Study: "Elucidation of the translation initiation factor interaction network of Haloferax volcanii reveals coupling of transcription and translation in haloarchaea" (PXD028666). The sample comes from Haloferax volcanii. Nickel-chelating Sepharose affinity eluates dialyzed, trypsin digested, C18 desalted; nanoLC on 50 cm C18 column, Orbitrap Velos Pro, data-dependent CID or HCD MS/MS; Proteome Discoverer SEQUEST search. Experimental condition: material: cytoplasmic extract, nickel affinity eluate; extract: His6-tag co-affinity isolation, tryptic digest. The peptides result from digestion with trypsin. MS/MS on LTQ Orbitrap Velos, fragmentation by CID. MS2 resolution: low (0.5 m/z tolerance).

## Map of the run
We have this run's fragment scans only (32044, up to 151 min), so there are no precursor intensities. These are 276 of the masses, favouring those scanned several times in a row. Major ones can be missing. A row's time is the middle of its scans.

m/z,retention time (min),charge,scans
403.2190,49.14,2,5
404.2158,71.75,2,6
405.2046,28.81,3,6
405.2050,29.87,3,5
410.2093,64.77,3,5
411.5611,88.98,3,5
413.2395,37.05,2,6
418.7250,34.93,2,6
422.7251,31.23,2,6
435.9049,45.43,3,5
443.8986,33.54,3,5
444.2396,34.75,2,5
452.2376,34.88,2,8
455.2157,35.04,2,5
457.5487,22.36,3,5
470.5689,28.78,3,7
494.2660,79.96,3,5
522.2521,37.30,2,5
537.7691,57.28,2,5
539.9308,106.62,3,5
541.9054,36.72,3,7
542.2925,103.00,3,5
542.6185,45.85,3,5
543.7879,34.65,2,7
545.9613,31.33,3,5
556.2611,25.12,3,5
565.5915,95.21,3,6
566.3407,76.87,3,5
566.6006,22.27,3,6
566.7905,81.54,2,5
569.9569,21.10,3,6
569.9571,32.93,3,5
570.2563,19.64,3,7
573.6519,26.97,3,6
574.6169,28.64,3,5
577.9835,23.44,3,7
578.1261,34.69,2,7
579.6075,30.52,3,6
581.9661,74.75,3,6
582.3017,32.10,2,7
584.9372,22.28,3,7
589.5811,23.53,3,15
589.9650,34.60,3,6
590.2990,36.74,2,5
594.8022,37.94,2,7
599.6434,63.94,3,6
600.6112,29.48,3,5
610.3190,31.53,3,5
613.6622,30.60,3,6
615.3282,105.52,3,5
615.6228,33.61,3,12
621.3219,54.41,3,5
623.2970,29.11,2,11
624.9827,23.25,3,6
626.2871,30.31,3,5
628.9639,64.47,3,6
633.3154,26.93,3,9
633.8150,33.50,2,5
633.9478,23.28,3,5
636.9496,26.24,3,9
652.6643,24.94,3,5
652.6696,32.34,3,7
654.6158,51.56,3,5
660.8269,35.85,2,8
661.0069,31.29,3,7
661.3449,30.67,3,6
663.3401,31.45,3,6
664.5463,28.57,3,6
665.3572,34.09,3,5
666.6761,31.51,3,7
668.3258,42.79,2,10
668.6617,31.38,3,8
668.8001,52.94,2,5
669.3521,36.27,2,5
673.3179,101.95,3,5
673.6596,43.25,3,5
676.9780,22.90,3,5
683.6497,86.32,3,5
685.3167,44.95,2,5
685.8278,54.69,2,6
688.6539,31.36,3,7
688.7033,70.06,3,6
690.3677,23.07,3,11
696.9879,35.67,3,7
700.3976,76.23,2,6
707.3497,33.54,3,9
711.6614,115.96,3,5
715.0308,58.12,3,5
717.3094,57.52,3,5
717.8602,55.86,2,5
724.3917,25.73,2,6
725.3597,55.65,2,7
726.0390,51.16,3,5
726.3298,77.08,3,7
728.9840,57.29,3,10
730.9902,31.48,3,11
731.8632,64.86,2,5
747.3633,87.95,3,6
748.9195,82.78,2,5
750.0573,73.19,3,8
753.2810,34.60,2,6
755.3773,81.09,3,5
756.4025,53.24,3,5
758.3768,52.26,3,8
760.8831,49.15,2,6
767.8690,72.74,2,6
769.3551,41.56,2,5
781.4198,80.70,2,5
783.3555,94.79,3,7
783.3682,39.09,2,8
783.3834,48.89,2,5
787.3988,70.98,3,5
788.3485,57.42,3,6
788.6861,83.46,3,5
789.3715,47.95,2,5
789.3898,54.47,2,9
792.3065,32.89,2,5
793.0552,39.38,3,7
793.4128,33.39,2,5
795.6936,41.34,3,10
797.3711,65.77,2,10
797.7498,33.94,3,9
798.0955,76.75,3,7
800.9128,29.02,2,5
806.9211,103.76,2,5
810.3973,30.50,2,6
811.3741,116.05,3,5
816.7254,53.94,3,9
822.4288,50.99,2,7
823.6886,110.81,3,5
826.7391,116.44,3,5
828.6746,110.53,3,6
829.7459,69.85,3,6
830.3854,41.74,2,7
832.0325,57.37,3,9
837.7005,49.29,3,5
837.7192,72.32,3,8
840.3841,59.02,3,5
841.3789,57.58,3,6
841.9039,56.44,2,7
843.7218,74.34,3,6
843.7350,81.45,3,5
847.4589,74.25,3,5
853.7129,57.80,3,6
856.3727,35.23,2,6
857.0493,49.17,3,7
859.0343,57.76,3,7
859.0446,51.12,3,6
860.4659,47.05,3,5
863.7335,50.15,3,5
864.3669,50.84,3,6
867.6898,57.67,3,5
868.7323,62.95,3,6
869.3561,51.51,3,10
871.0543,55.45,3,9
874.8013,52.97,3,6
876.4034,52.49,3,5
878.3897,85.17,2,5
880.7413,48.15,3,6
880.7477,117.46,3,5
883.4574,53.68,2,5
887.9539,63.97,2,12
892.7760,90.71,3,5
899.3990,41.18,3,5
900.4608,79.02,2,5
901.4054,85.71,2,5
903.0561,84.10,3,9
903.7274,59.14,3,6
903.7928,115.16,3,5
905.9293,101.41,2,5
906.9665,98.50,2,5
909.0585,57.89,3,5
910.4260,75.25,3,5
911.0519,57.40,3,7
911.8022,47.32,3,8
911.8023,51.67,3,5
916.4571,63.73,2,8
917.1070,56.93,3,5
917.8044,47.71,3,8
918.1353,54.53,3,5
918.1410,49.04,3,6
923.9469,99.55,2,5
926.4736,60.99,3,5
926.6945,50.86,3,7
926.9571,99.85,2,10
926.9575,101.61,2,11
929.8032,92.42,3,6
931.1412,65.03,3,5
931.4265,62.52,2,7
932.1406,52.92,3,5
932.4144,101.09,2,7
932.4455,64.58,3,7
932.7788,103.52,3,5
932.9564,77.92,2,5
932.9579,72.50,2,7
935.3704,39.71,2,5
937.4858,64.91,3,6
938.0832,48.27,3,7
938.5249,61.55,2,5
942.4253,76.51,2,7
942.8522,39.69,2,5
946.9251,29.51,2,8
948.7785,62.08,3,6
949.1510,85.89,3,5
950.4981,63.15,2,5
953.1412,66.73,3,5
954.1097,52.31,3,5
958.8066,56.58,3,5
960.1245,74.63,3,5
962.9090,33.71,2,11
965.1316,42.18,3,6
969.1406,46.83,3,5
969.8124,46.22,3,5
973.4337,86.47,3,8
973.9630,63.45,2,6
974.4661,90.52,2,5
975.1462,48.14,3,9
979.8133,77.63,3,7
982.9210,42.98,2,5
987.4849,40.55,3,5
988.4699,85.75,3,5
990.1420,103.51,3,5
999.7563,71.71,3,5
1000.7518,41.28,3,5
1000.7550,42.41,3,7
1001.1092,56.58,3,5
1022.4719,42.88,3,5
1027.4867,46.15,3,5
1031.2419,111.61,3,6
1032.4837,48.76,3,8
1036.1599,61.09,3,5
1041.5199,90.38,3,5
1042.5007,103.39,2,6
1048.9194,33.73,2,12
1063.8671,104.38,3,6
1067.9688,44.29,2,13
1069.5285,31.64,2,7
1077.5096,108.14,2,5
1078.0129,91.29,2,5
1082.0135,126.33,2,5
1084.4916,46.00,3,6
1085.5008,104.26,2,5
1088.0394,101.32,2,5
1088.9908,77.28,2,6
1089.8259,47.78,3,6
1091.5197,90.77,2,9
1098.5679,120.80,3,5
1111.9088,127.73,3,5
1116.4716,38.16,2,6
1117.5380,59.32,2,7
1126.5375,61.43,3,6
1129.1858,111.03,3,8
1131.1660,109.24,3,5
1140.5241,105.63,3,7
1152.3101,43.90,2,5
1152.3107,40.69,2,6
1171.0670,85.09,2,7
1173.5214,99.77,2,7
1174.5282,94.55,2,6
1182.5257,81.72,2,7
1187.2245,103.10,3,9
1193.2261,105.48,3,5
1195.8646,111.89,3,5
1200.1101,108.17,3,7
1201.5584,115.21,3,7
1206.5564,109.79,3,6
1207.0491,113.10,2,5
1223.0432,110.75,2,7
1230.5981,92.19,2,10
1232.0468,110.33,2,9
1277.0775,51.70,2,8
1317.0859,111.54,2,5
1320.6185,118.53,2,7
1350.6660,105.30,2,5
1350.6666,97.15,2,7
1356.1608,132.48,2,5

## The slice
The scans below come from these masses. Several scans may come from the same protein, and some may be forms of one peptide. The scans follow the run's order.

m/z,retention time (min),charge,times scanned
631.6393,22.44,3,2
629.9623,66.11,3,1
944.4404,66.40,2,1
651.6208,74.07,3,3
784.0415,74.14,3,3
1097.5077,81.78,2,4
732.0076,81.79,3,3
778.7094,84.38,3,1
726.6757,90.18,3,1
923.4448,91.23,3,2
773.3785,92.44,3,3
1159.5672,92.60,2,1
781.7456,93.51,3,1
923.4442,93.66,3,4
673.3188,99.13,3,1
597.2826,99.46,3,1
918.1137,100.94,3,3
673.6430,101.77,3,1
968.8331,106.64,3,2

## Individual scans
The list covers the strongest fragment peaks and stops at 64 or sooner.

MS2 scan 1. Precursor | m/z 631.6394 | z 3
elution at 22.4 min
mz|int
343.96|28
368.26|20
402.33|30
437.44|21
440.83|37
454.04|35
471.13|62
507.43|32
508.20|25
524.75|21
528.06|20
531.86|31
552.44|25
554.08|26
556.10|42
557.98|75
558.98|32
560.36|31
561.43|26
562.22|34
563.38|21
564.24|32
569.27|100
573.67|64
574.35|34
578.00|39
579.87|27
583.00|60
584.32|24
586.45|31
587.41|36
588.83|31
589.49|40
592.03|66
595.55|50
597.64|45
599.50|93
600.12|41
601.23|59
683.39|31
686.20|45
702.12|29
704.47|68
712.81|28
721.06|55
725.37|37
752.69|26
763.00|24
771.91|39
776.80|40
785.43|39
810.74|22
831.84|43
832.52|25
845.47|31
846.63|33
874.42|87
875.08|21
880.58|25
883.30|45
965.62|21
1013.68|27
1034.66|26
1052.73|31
Leading candidate: RDLMSTHGDTGRQYAGK 0.90
From: Heme-binding protein (JK351_12795, A0A8T5CGM3)
Peak identities:
368.26 b3-NH3
440.83 y8++
507.43 b9++
557.98 b10++
579.87 y16+++
586.45 b11++
595.55 y11++
704.47 b6 or y6-H2O
845.47 b15++
880.58 y8

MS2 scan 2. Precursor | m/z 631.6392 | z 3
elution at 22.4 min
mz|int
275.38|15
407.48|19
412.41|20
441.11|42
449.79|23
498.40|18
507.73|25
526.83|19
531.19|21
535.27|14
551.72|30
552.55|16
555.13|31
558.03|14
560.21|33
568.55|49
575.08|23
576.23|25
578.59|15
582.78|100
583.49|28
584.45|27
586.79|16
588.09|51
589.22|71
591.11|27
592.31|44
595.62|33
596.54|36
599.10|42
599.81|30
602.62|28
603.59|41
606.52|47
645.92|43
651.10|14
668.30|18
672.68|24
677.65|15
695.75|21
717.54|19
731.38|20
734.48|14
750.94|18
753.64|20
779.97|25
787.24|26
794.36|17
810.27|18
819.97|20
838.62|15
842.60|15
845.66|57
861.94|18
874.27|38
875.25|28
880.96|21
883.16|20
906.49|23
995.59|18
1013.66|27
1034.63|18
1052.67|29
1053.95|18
The same precursor as scan 1 and at about the same time. Recurring here: scan 1's b10++, b15++, y8++ and y11++.
Leading candidate: RDLMSTHGDTGRQYAGK 0.99
From: Heme-binding protein (JK351_12795, A0A8T5CGM3)
Peak identities:
275.38 y3
441.11 y8++
449.79 b8++
526.83 y10++
558.03 b10++
595.62 y11++
603.59 b5
645.92 y12++
810.27 b14++
845.66 b15++
874.27 b16++
995.59 y9
1013.66 b9
1052.67 y10

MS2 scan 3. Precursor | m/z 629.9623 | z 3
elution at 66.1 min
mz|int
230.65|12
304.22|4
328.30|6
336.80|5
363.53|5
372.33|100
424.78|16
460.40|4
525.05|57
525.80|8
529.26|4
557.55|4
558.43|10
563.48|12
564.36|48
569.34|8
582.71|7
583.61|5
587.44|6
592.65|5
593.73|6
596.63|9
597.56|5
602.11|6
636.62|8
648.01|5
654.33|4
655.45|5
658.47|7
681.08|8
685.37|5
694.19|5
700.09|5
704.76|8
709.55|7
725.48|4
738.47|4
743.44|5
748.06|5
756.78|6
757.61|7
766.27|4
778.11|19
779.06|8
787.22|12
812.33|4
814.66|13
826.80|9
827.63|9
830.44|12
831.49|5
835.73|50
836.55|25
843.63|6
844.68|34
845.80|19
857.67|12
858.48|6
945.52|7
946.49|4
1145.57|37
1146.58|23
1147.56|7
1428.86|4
Leading candidate: TVDWDAWRDAPDRER 0.99
From: Heme-binding protein (JK351_12795, A0A8T5CGM3)
Peak identities:
230.65 y3++
304.22 y2
336.80 y5++
372.33 y6++
424.78 y10+++
460.40 y3
525.05 y12+++
563.48 y13+++
564.36 b9-H2O++
596.63 y14+++
636.62 y10++
654.33 y5-H2O
725.48 y6-H2O
743.44 y6
778.11 y12-H2O++
787.22 y12++
844.68 y13++
857.67 b14++
1145.57 b9
1146.58 b9 isotope

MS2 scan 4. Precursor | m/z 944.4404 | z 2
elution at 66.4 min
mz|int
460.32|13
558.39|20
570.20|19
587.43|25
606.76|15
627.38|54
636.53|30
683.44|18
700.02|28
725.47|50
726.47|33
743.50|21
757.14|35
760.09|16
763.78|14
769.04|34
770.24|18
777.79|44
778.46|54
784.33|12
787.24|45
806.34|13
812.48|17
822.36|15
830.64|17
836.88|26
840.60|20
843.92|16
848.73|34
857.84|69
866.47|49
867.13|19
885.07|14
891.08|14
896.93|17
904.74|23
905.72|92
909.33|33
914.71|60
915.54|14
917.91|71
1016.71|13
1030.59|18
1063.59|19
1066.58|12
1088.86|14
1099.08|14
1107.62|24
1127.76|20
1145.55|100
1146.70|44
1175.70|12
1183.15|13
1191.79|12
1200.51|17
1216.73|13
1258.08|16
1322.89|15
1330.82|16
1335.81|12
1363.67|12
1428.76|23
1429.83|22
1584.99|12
Same neutral mass as scan 3, in a different charge state and at about the same time. The peaks in common include that scan's b9, y3, y6, y10++ and y12++.
Leading candidate: TVDWDAWRDAPDRER 0.99
From: Heme-binding protein (JK351_12795, A0A8T5CGM3)
Peak identities:
460.32 y3
636.53 y10++
743.50 y6
787.24 y12++
1030.59 b8
1145.55 b9
1146.70 b9 isotope
1200.51 y9
1216.73 b10
1428.76 b12
1429.83 b12 isotope

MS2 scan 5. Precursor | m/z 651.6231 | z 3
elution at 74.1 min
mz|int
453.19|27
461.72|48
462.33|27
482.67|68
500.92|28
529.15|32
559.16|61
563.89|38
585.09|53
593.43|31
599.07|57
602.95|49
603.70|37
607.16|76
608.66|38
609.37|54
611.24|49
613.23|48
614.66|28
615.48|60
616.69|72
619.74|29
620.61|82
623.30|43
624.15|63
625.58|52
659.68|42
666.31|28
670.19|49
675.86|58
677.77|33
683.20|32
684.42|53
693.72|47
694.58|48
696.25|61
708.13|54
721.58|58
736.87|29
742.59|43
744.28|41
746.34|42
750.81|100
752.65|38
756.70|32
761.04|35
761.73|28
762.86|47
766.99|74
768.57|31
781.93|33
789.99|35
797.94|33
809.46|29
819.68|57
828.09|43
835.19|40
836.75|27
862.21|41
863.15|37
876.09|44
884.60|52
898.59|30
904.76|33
Leading candidate: GEEHNWYDLSFDERR 0.60
From: Heme-binding protein (JK351_12795, A0A8T5CGM3), if the peptide is right
Peak identities:
453.19 b4
461.72 y7++
500.92 y11+++
750.81 y11++
809.46 y6
819.68 y12++

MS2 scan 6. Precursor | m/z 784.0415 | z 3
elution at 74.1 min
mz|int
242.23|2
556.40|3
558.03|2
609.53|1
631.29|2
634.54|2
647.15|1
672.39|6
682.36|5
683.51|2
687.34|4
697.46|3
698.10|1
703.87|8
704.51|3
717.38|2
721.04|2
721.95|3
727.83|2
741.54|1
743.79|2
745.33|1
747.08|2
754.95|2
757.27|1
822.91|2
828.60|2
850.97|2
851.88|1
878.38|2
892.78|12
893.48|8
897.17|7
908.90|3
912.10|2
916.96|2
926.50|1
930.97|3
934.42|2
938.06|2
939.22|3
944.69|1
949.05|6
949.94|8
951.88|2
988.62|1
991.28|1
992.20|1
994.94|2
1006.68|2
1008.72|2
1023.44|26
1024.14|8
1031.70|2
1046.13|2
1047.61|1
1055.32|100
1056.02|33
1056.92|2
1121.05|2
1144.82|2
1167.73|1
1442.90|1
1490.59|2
Leading candidate: LKPDIPEDTYM[Oxidation]SFYPM[Oxidation]SKR 0.99
From: Heme-binding protein (JK351_12795, A0A8T5CGM3)
Peak identities:
242.23 b2
634.54 y5
703.87 b12++ or y17+++
721.95 y11++
892.78 y14++
949.05 y15++
1006.68 y16++
1055.32 y17++

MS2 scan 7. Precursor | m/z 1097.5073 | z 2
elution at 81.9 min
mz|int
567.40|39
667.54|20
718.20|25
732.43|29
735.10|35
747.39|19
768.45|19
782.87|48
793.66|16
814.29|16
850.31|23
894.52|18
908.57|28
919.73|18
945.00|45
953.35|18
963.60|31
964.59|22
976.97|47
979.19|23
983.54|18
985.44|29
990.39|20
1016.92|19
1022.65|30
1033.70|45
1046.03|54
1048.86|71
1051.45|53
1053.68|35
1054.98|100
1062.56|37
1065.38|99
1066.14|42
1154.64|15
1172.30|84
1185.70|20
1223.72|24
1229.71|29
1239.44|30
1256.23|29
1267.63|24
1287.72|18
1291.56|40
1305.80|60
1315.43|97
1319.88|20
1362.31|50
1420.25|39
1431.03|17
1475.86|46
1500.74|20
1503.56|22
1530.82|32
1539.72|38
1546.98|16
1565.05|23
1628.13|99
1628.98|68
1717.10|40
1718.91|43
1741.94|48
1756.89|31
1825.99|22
Leading candidate: LKPDIPEDTYM[Oxidation]SFYPM[Oxidation]SK 0.99
From: Heme-binding protein (JK351_12795, A0A8T5CGM3)
Peak identities:
567.40 b5
793.66 b7
908.57 b8
919.73 y15-H2O++
976.97 y16++
1022.65 y8
1154.64 b10-H2O
1185.70 y9
1319.88 b11
1530.82 y12
1717.10 b14

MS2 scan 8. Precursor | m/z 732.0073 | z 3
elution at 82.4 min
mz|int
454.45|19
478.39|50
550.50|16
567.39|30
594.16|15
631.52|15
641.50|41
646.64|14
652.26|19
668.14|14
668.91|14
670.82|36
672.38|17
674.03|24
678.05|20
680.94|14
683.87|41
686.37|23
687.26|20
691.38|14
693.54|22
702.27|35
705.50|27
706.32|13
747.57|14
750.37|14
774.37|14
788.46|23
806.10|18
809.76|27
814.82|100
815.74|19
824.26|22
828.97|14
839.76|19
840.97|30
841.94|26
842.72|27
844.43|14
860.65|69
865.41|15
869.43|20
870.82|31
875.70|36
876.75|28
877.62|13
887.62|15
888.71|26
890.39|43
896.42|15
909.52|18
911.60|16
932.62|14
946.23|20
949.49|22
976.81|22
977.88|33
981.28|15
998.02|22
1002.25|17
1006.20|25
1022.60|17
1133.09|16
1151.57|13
Against scan 6, the neutral mass is about 156.10 Da lighter. Shifted by that mass, divided by the ion's charge: that scan's y5 to 478.39 (y4 here), y14++ to 814.82 (y13++ here), y15++ to 870.82 (y14++ here).
Leading candidate: LKPDIPEDTYM[Oxidation]SFYPM[Oxidation]SK 0.99
From: Heme-binding protein (JK351_12795, A0A8T5CGM3)
Peak identities:
454.45 b4
478.39 y4
550.50 b5-NH3
567.39 b5
641.50 y5
788.46 y6
814.82 y13++
870.82 y14++
875.70 y7
981.28 b16++
1022.60 y8

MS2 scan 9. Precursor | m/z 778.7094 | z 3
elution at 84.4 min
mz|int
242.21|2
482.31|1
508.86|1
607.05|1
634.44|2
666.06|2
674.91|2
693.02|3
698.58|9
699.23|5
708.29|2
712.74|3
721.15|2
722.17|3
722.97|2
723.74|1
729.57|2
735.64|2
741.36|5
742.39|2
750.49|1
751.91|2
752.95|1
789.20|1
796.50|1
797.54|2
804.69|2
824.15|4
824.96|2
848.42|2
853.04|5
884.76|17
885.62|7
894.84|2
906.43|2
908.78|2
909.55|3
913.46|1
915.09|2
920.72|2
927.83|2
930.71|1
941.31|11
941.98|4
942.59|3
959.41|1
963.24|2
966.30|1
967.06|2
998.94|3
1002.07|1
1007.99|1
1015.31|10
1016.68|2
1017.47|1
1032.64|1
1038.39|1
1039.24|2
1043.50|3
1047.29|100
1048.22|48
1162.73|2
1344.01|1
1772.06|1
Relative to scan 6, the neutral mass is about 16.00 Da lighter. Shared peaks include that scan's b2. Shifted by that mass, divided by the ion's charge: scan 6's y14++ to 884.76, y15++ to 941.31, y16++ to 998.94, y17++ to 1047.29.
Leading candidate: LKPDIPEDTYMSFYPM[Oxidation]SKR 0.85 / LKPDIPEDTYM[Oxidation]SFYPMSKR 0.10
Localization is not certain.
From: Heme-binding protein (JK351_12795, A0A8T5CGM3)
Peak identities, assuming the first:
242.21 b2
698.58 y17+++
741.36 y18+++
884.76 y14++
941.31 y15++
998.94 y16++
1016.68 b17++
1047.29 y17++

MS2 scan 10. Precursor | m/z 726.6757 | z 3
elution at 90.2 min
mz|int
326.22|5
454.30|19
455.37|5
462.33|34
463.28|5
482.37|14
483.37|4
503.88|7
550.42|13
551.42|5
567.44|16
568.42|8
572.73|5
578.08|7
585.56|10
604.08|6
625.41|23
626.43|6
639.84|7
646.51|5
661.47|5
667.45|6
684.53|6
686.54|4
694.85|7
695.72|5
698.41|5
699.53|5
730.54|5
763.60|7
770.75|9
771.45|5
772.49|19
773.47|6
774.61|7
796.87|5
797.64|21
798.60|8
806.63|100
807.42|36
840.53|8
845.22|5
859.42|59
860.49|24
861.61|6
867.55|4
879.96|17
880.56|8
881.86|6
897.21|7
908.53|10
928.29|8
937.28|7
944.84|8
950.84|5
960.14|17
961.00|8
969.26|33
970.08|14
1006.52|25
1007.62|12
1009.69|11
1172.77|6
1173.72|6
Against scan 7, the neutral mass is about 15.99 Da lighter. The peaks in common include that scan's b5 and b8. Moved by the same mass, divided by the ion's charge: scan 7's y8 to 1006.52, y16++ to 969.26.
Leading candidate: LKPDIPEDTYM[Oxidation]SFYPMSK 0.99
From: Heme-binding protein (JK351_12795, A0A8T5CGM3)
Peak identities:
454.30 b4
455.37 b4 isotope
462.33 y4
463.28 y4 isotope
503.88 y8++
550.42 b5-NH3
551.42 b5-NH3 isotope
567.44 b5
585.56 y9++
625.41 y5
626.43 y5 isotope
646.51 b6-H2O
772.49 y6
773.47 y6 isotope
797.64 y13-H2O++
806.63 y13++
859.42 y7
860.49 y7 isotope
880.56 a8
908.53 b8
960.14 y16-H2O++
969.26 y16++
1006.52 y8
1007.62 y8 isotope
1009.69 b9
1172.77 b10

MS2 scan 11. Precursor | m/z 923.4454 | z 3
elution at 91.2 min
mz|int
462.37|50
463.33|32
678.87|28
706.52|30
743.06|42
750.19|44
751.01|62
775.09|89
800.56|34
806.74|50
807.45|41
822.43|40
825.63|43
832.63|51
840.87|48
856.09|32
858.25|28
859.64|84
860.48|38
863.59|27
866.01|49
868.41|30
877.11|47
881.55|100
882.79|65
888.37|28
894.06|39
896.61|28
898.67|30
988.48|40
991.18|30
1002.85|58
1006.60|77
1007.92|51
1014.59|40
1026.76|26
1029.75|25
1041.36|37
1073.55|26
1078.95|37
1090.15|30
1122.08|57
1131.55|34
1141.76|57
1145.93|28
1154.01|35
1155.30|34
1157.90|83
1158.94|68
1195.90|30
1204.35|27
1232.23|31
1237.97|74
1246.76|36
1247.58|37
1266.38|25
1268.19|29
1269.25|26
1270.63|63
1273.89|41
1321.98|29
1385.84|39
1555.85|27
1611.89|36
Against scan 10, the neutral mass is about 590.31 Da heavier. Recurring here: scan 10's y8 and y13++. Shifted by that mass: scan 10's b5 to 1157.90 (b10 here).
Leading candidate: YIEGKLKPDIPEDTYMSFYPM[Oxidation]SK 0.55 / YIEGKLKPDIPEDTYM[Oxidation]SFYPMSK 0.45
Localization is not certain.
From: Heme-binding protein (JK351_12795, A0A8T5CGM3)
Peak identities, assuming the first:
462.37 b12+++
750.19 b13++
800.56 b14++
806.74 y13++
832.63 b7
991.18 b17++
1006.60 y8
1026.76 b9-H2O
1145.93 b19++
1154.01 y19++
1157.90 b10
1158.94 b10 isotope
1246.76 y21++
1268.19 b21++
1270.63 y10
1385.84 y11
1611.89 y13

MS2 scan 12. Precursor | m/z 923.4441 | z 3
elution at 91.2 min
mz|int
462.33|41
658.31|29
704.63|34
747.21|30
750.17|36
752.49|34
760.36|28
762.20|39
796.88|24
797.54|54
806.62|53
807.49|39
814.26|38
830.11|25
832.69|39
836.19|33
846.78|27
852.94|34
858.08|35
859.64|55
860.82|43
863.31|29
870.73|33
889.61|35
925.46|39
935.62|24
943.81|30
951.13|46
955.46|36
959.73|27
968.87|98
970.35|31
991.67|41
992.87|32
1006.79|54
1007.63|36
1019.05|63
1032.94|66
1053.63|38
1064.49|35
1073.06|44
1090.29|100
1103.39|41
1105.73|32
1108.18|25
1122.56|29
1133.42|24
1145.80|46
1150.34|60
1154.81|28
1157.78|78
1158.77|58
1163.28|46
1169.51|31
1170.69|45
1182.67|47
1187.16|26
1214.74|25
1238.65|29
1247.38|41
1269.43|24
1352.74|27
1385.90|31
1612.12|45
Compared with scan 10, the neutral mass is about 590.31 Da heavier. Shared peaks include scan 10's y4, y7, y8 and y13++. Shifted by that mass: scan 10's b5 to 1157.78 (b10 here).
Leading candidate: YIEGKLKPDIPEDTYM[Oxidation]SFYPMSK 0.80 / YIEGKLKPDIPEDTYMSFYPM[Oxidation]SK 0.05
Localization is not certain.
From: Heme-binding protein (JK351_12795, A0A8T5CGM3)
Peak identities, assuming the first:
462.33 y4
704.63 b6
750.17 b13++
806.62 y13++
832.69 b7
859.64 y7
863.31 y14++
1006.79 y8
1007.63 y8 isotope
1157.78 b10
1158.77 b10 isotope
1169.51 y9
1385.90 y11

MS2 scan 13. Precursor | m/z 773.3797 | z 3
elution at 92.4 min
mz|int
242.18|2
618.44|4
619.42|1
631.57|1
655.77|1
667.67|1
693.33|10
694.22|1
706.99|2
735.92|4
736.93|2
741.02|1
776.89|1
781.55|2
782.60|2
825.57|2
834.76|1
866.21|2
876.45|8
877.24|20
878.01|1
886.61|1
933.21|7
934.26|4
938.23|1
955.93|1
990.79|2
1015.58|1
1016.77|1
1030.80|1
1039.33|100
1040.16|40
Relative to scan 9, this peptide measures about 15.99 Da lighter. Recurring here: scan 9's b2. Moved by the same mass, divided by the ion's charge: that scan's y14++ to 876.45, y15++ to 933.21, y16++ to 990.79, y17++ to 1039.33, y17+++ to 693.33.
Leading candidate: LKPDIPEDTYMSFYPMSKR 0.90
From: Heme-binding protein (JK351_12795, A0A8T5CGM3)
Peak identities:
242.18 b2
618.44 y5
619.42 y5 isotope
693.33 y17+++
735.92 y18+++
876.45 y14++
933.21 y15++
990.79 y16++
1039.33 y17++

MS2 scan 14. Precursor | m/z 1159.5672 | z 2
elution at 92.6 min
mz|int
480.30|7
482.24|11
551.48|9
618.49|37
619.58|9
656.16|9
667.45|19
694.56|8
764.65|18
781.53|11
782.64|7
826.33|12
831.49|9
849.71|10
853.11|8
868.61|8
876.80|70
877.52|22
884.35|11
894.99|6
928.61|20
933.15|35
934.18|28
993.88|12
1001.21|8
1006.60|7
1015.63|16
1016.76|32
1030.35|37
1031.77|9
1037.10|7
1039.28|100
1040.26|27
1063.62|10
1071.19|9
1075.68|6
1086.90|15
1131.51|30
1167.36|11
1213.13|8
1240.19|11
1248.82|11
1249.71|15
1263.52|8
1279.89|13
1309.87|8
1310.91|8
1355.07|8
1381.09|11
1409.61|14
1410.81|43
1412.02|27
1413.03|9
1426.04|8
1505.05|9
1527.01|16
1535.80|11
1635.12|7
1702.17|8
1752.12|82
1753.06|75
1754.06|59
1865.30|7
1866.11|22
Same neutral mass as scan 13, at another charge and at about the same time. Shared peaks include that scan's y5, y14++, y15++ and y17++.
Leading candidate: LKPDIPEDTYMSFYPMSKR 0.99
From: Heme-binding protein (JK351_12795, A0A8T5CGM3)
Peak identities:
618.49 y5
619.58 y5 isotope
781.53 y6
782.64 y6 isotope
876.80 y14++
928.61 y7
933.15 y15++
1015.63 y8
1039.28 y17++
1309.87 y10
1310.91 y10 isotope
1410.81 y11
1752.12 y14
1753.06 y14 isotope

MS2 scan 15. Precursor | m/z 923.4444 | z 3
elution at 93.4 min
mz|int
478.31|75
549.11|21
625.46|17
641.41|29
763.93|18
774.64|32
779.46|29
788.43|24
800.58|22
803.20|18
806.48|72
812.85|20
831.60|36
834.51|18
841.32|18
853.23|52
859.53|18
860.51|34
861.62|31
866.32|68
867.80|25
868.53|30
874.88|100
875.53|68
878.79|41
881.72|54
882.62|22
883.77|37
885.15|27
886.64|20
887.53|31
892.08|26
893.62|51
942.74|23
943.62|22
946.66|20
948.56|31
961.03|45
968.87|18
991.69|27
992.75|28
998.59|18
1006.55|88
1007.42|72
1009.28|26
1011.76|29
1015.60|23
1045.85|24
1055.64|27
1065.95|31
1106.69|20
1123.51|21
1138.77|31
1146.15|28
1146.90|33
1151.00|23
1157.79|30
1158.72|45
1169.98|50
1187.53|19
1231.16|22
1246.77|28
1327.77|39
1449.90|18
Compared with scan 8, the neutral mass is about 574.31 Da heavier. Shared peaks include scan 8's y4, y5, y6 and y7.
Leading candidate: YIEGKLKPDIPEDTYMSFYPM[Oxidation]SK 0.90
From: Heme-binding protein (JK351_12795, A0A8T5CGM3)
Peak identities:
478.31 y4
641.41 y5
788.43 y6
800.58 b14++
806.48 y13++
831.60 y21+++
874.88 b22+++
875.53 y7
968.87 y16++
1006.55 y8
1055.64 b18-H2O++
1146.15 b19++
1157.79 b10
1246.77 y21++

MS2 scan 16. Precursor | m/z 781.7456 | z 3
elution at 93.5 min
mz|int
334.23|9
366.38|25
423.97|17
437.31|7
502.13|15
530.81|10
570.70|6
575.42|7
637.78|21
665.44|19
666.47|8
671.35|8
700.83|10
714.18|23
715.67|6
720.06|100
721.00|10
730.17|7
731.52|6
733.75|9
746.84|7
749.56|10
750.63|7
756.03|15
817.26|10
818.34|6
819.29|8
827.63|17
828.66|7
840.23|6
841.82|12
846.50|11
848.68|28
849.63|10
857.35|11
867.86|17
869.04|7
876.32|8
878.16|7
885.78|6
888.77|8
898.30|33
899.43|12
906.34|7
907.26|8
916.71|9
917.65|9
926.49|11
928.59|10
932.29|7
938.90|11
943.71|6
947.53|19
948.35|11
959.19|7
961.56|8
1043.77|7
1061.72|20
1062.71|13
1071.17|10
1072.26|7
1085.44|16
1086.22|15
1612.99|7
Leading candidate: ADFVVVHFRPTLDDISRAER 0.90
From: Heme-binding protein (JK351_12795, A0A8T5CGM3)
Peak identities:
334.23 b3
366.38 y6++
423.97 y7++ or b11+++
637.78 y16+++
720.06 y18+++
731.52 y6
749.56 b13++
846.50 y7
857.35 y14++
906.34 y15++
907.26 b16++
961.56 y8
1085.44 b19++
1612.99 b14

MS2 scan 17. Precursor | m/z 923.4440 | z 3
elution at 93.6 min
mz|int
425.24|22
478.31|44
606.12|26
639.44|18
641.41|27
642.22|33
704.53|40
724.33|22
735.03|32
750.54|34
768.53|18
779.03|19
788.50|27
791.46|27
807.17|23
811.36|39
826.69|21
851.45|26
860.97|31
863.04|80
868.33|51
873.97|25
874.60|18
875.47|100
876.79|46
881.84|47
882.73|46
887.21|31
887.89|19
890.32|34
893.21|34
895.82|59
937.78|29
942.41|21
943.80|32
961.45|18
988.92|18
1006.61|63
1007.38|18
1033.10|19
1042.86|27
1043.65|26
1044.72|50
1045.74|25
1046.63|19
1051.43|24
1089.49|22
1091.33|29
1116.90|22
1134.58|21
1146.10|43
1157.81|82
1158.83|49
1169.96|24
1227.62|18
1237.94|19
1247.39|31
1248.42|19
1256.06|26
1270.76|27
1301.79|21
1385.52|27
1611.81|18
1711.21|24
Same precursor as scan 15 and at about the same time. Recurring here: that scan's b10, b19++, y4, y5, y6, y7 and y8.
Leading candidate: YIEGKLKPDIPEDTYMSFYPM[Oxidation]SK 0.99
From: Heme-binding protein (JK351_12795, A0A8T5CGM3)
Peak identities:
478.31 y4
641.41 y5
704.53 b6
788.50 y6
863.04 y14++
875.47 y7
881.84 b15++
1006.61 y8
1033.10 y17++
1044.72 b9
1045.74 b9 isotope
1089.49 y18++
1146.10 b19++
1157.81 b10
1158.83 b10 isotope
1270.76 y10
1611.81 y13

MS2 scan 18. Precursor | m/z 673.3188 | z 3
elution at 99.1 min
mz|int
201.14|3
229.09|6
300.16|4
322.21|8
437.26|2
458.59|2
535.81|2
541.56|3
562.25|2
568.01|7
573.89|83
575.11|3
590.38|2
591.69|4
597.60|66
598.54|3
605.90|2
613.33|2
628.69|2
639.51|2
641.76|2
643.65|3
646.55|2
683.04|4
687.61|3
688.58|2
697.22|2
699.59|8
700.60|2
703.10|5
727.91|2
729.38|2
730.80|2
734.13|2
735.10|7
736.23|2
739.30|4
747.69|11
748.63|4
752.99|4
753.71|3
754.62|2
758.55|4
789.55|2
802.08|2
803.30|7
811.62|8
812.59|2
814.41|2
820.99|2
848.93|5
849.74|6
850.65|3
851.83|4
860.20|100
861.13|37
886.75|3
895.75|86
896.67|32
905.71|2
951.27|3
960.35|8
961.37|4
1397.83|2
Leading candidate: VEAPQTDEGWFALHDFR 0.99
From: Heme-binding protein (JK351_12795, A0A8T5CGM3)
Peak identities:
201.14 a2
229.09 b2
300.16 b3
322.21 y2
437.26 y3
573.89 y14+++
597.60 y15+++
747.69 y12++
758.55 y6
811.62 y13++
848.93 b15++
860.20 y14++
895.75 y15++

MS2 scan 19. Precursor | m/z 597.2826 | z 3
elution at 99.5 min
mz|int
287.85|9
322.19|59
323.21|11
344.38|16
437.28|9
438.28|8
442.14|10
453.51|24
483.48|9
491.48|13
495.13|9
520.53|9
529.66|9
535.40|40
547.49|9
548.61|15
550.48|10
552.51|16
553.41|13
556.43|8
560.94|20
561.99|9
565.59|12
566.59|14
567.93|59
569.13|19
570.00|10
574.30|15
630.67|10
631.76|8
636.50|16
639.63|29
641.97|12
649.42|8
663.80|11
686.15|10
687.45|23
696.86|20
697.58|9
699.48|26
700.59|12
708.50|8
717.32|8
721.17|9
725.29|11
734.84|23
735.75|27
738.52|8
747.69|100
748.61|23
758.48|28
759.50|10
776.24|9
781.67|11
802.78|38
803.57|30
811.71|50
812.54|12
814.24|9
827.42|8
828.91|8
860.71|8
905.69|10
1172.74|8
Against scan 18, this peptide measures about 228.11 Da lighter. Shared peaks include scan 18's y2, y3, y6, y12++ and y13++. Moved by the same mass, divided by the ion's charge: that scan's b15++ to 734.84 (b13++ here).
Leading candidate: APQTDEGWFALHDFR 0.99
From: Heme-binding protein (JK351_12795, A0A8T5CGM3)
Peak identities:
287.85 y4++
322.19 y2
344.38 y5++
437.28 y3
453.51 y7++
552.51 b10++
556.43 y4-H2O
574.30 y4
639.63 y10++
687.45 y5
696.86 y11++
699.48 b7
700.59 b7 isotope
734.84 b13++
738.52 y12-H2O++
747.69 y12++
758.48 y6
759.50 y6 isotope
811.71 y13++

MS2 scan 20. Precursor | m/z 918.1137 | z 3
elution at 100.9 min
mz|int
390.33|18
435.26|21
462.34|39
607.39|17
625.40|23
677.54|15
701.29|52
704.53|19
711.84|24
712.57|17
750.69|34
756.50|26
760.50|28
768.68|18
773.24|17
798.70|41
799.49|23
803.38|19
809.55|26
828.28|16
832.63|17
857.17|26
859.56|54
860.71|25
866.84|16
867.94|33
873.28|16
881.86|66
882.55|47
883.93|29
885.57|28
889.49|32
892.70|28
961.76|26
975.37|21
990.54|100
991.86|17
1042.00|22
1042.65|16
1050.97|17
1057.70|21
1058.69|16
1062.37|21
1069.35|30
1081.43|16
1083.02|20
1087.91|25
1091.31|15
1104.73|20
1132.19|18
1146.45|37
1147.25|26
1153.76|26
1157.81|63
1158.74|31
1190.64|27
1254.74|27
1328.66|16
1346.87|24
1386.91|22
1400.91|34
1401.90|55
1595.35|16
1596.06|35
Against scan 17, the neutral mass is about 15.99 Da lighter. The peaks in common include scan 17's b6, b10, b15++ and b19++. Shifted by that mass: scan 17's y4 to 462.34, y5 to 625.40, y7 to 859.56, y8 to 990.54.
Leading candidate: YIEGKLKPDIPEDTYMSFYPMSK 0.90
From: Heme-binding protein (JK351_12795, A0A8T5CGM3)
Peak identities:
462.34 y4
607.39 y5-H2O
625.40 y5
704.53 b6
798.70 y13++
832.63 b7
859.56 y7
860.71 y7 isotope
873.28 b15-H2O++
881.86 b15++
990.54 y8
1146.45 b19++
1153.76 y9
1157.81 b10
1158.74 b10 isotope
1254.74 y10 or b11

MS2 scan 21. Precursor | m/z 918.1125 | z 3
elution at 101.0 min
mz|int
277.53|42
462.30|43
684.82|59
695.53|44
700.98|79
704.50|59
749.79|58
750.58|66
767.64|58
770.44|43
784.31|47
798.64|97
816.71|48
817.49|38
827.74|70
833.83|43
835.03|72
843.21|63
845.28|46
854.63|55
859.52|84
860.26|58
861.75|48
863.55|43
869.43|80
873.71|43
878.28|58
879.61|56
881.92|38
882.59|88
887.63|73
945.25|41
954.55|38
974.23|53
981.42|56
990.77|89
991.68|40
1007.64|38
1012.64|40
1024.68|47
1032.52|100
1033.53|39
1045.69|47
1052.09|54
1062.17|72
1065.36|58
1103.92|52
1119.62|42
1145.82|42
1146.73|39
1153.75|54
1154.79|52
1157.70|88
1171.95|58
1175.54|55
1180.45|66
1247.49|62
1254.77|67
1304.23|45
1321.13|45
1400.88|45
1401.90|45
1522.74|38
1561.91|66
Same precursor as scan 20 and at about the same time. The peaks in common include that scan's b6, b10, b15++, y4, y7, y9 and y13++.
Leading candidate: YIEGKLKPDIPEDTYMSFYPMSK 0.99
From: Heme-binding protein (JK351_12795, A0A8T5CGM3)
Peak identities:
462.30 y4
704.50 b6
749.79 y12++ or b13++
798.64 y13++
859.52 y7
881.92 b15++
1145.82 y19++
1153.75 y9
1157.70 b10
1254.77 b11 or y10

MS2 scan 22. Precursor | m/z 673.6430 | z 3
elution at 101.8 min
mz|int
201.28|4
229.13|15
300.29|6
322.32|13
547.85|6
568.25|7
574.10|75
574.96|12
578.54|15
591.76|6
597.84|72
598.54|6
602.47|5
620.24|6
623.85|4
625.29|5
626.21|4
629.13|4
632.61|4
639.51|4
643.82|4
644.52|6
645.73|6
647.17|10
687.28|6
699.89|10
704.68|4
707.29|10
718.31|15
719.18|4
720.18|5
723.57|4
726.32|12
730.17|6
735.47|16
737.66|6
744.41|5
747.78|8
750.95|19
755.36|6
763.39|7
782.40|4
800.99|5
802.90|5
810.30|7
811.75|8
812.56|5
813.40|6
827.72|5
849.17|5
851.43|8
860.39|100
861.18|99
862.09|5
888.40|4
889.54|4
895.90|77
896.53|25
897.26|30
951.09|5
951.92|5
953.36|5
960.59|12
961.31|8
Relative to scan 18, this peptide measures about 0.97 Da heavier. Recurring here: scan 18's b2, b3, y2, y14++, y15++ and y15+++.
Leading candidate: VEAPQ[Deamidated]TDEGWFALHDFR 0.55
From: Heme-binding protein (JK351_12795, A0A8T5CGM3), if the peptide is right
Peak identities:
229.13 b2
300.29 b3
322.32 y2
574.10 y4 or y14+++
597.84 y15+++
639.51 y10++
687.28 y5
851.43 y14-H2O++
860.39 y14++
895.90 y15++
960.59 y16++

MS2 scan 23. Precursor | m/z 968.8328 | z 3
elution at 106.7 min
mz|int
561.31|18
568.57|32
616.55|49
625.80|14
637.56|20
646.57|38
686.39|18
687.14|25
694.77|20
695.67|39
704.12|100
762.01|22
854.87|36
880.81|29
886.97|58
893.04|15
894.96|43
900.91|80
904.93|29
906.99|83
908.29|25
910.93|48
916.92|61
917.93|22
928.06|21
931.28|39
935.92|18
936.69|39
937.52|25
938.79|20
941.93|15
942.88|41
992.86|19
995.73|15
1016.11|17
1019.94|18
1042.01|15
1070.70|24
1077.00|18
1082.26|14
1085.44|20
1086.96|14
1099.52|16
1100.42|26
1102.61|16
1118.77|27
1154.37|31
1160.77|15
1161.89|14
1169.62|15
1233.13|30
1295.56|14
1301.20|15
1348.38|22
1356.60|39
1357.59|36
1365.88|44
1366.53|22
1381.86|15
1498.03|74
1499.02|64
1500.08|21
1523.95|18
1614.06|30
Leading candidate: ADFVVVHFRPTLDDISRAERQ[Deamidated]FER 0.30 / ADFVVVHFRPTLDDISRAERQFER isolated at M+1 0.30
The 1 Da shift has two readings: isotope or deamidation.
From: Heme-binding protein (JK351_12795, A0A8T5CGM3), if the peptide is right
Peak identities, assuming the first:
762.01 y12++
906.99 b16++ or y22+++
910.93 b23+++
936.69 y7
937.52 y7 isotope
995.73 y16++
1085.44 b19++
1301.20 b22++
1365.88 b23++

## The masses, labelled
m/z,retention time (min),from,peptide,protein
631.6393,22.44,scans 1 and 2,RDLMSTHGDTGRQYAGK,Heme-binding protein (A0A8T5CGM3)
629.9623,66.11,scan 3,TVDWDAWRDAPDRER,Heme-binding protein (A0A8T5CGM3)
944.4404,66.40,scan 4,TVDWDAWRDAPDRER,Heme-binding protein (A0A8T5CGM3)
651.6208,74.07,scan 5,GEEHNWYDLSFDERR (uncertain),"Heme-binding protein (A0A8T5CGM3), if the peptide is right"
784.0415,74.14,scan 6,LKPDIPEDTYM[Oxidation]SFYPM[Oxidation]SKR,Heme-binding protein (A0A8T5CGM3)
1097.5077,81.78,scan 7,LKPDIPEDTYM[Oxidation]SFYPM[Oxidation]SK,Heme-binding protein (A0A8T5CGM3)
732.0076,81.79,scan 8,LKPDIPEDTYM[Oxidation]SFYPM[Oxidation]SK,Heme-binding protein (A0A8T5CGM3)
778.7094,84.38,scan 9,LKPDIPEDTYMSFYPM[Oxidation]SKR (site uncertain),Heme-binding protein (A0A8T5CGM3)
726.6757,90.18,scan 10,LKPDIPEDTYM[Oxidation]SFYPMSK,Heme-binding protein (A0A8T5CGM3)
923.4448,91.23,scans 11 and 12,YIEGKLKPDIPEDTYM[Oxidation]SFYPMSK (site uncertain),Heme-binding protein (A0A8T5CGM3)
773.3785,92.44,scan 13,LKPDIPEDTYMSFYPMSKR,Heme-binding protein (A0A8T5CGM3)
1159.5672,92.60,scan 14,LKPDIPEDTYMSFYPMSKR,Heme-binding protein (A0A8T5CGM3)
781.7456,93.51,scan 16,ADFVVVHFRPTLDDISRAER,Heme-binding protein (A0A8T5CGM3)
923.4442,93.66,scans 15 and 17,YIEGKLKPDIPEDTYMSFYPM[Oxidation]SK,Heme-binding protein (A0A8T5CGM3)
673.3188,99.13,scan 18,VEAPQTDEGWFALHDFR,Heme-binding protein (A0A8T5CGM3)
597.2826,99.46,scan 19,APQTDEGWFALHDFR,Heme-binding protein (A0A8T5CGM3)
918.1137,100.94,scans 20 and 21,YIEGKLKPDIPEDTYMSFYPMSK,Heme-binding protein (A0A8T5CGM3)
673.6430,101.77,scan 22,VEAPQ[Deamidated]TDEGWFALHDFR (uncertain),"Heme-binding protein (A0A8T5CGM3), if the peptide is right"
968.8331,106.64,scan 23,ADFVVVHFRPTLDDISRAERQ[Deamidated]FER (only a guess),"Heme-binding protein (A0A8T5CGM3), if the peptide is right"

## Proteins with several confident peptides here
- Scans 1, 2, 3, 4, 6, 7, 8, 9, 10, 11, 12, 13, 14, 15, 16, 17, 18, 19, 20 and 21: 8 peptides of Heme-binding protein (JK351_12795, A0A8T5CGM3). These scans cover residues 2-33, 68-87, 133-156 and 172-188 of its 501 residues. Scans 5, 22 and 23 may belong here too.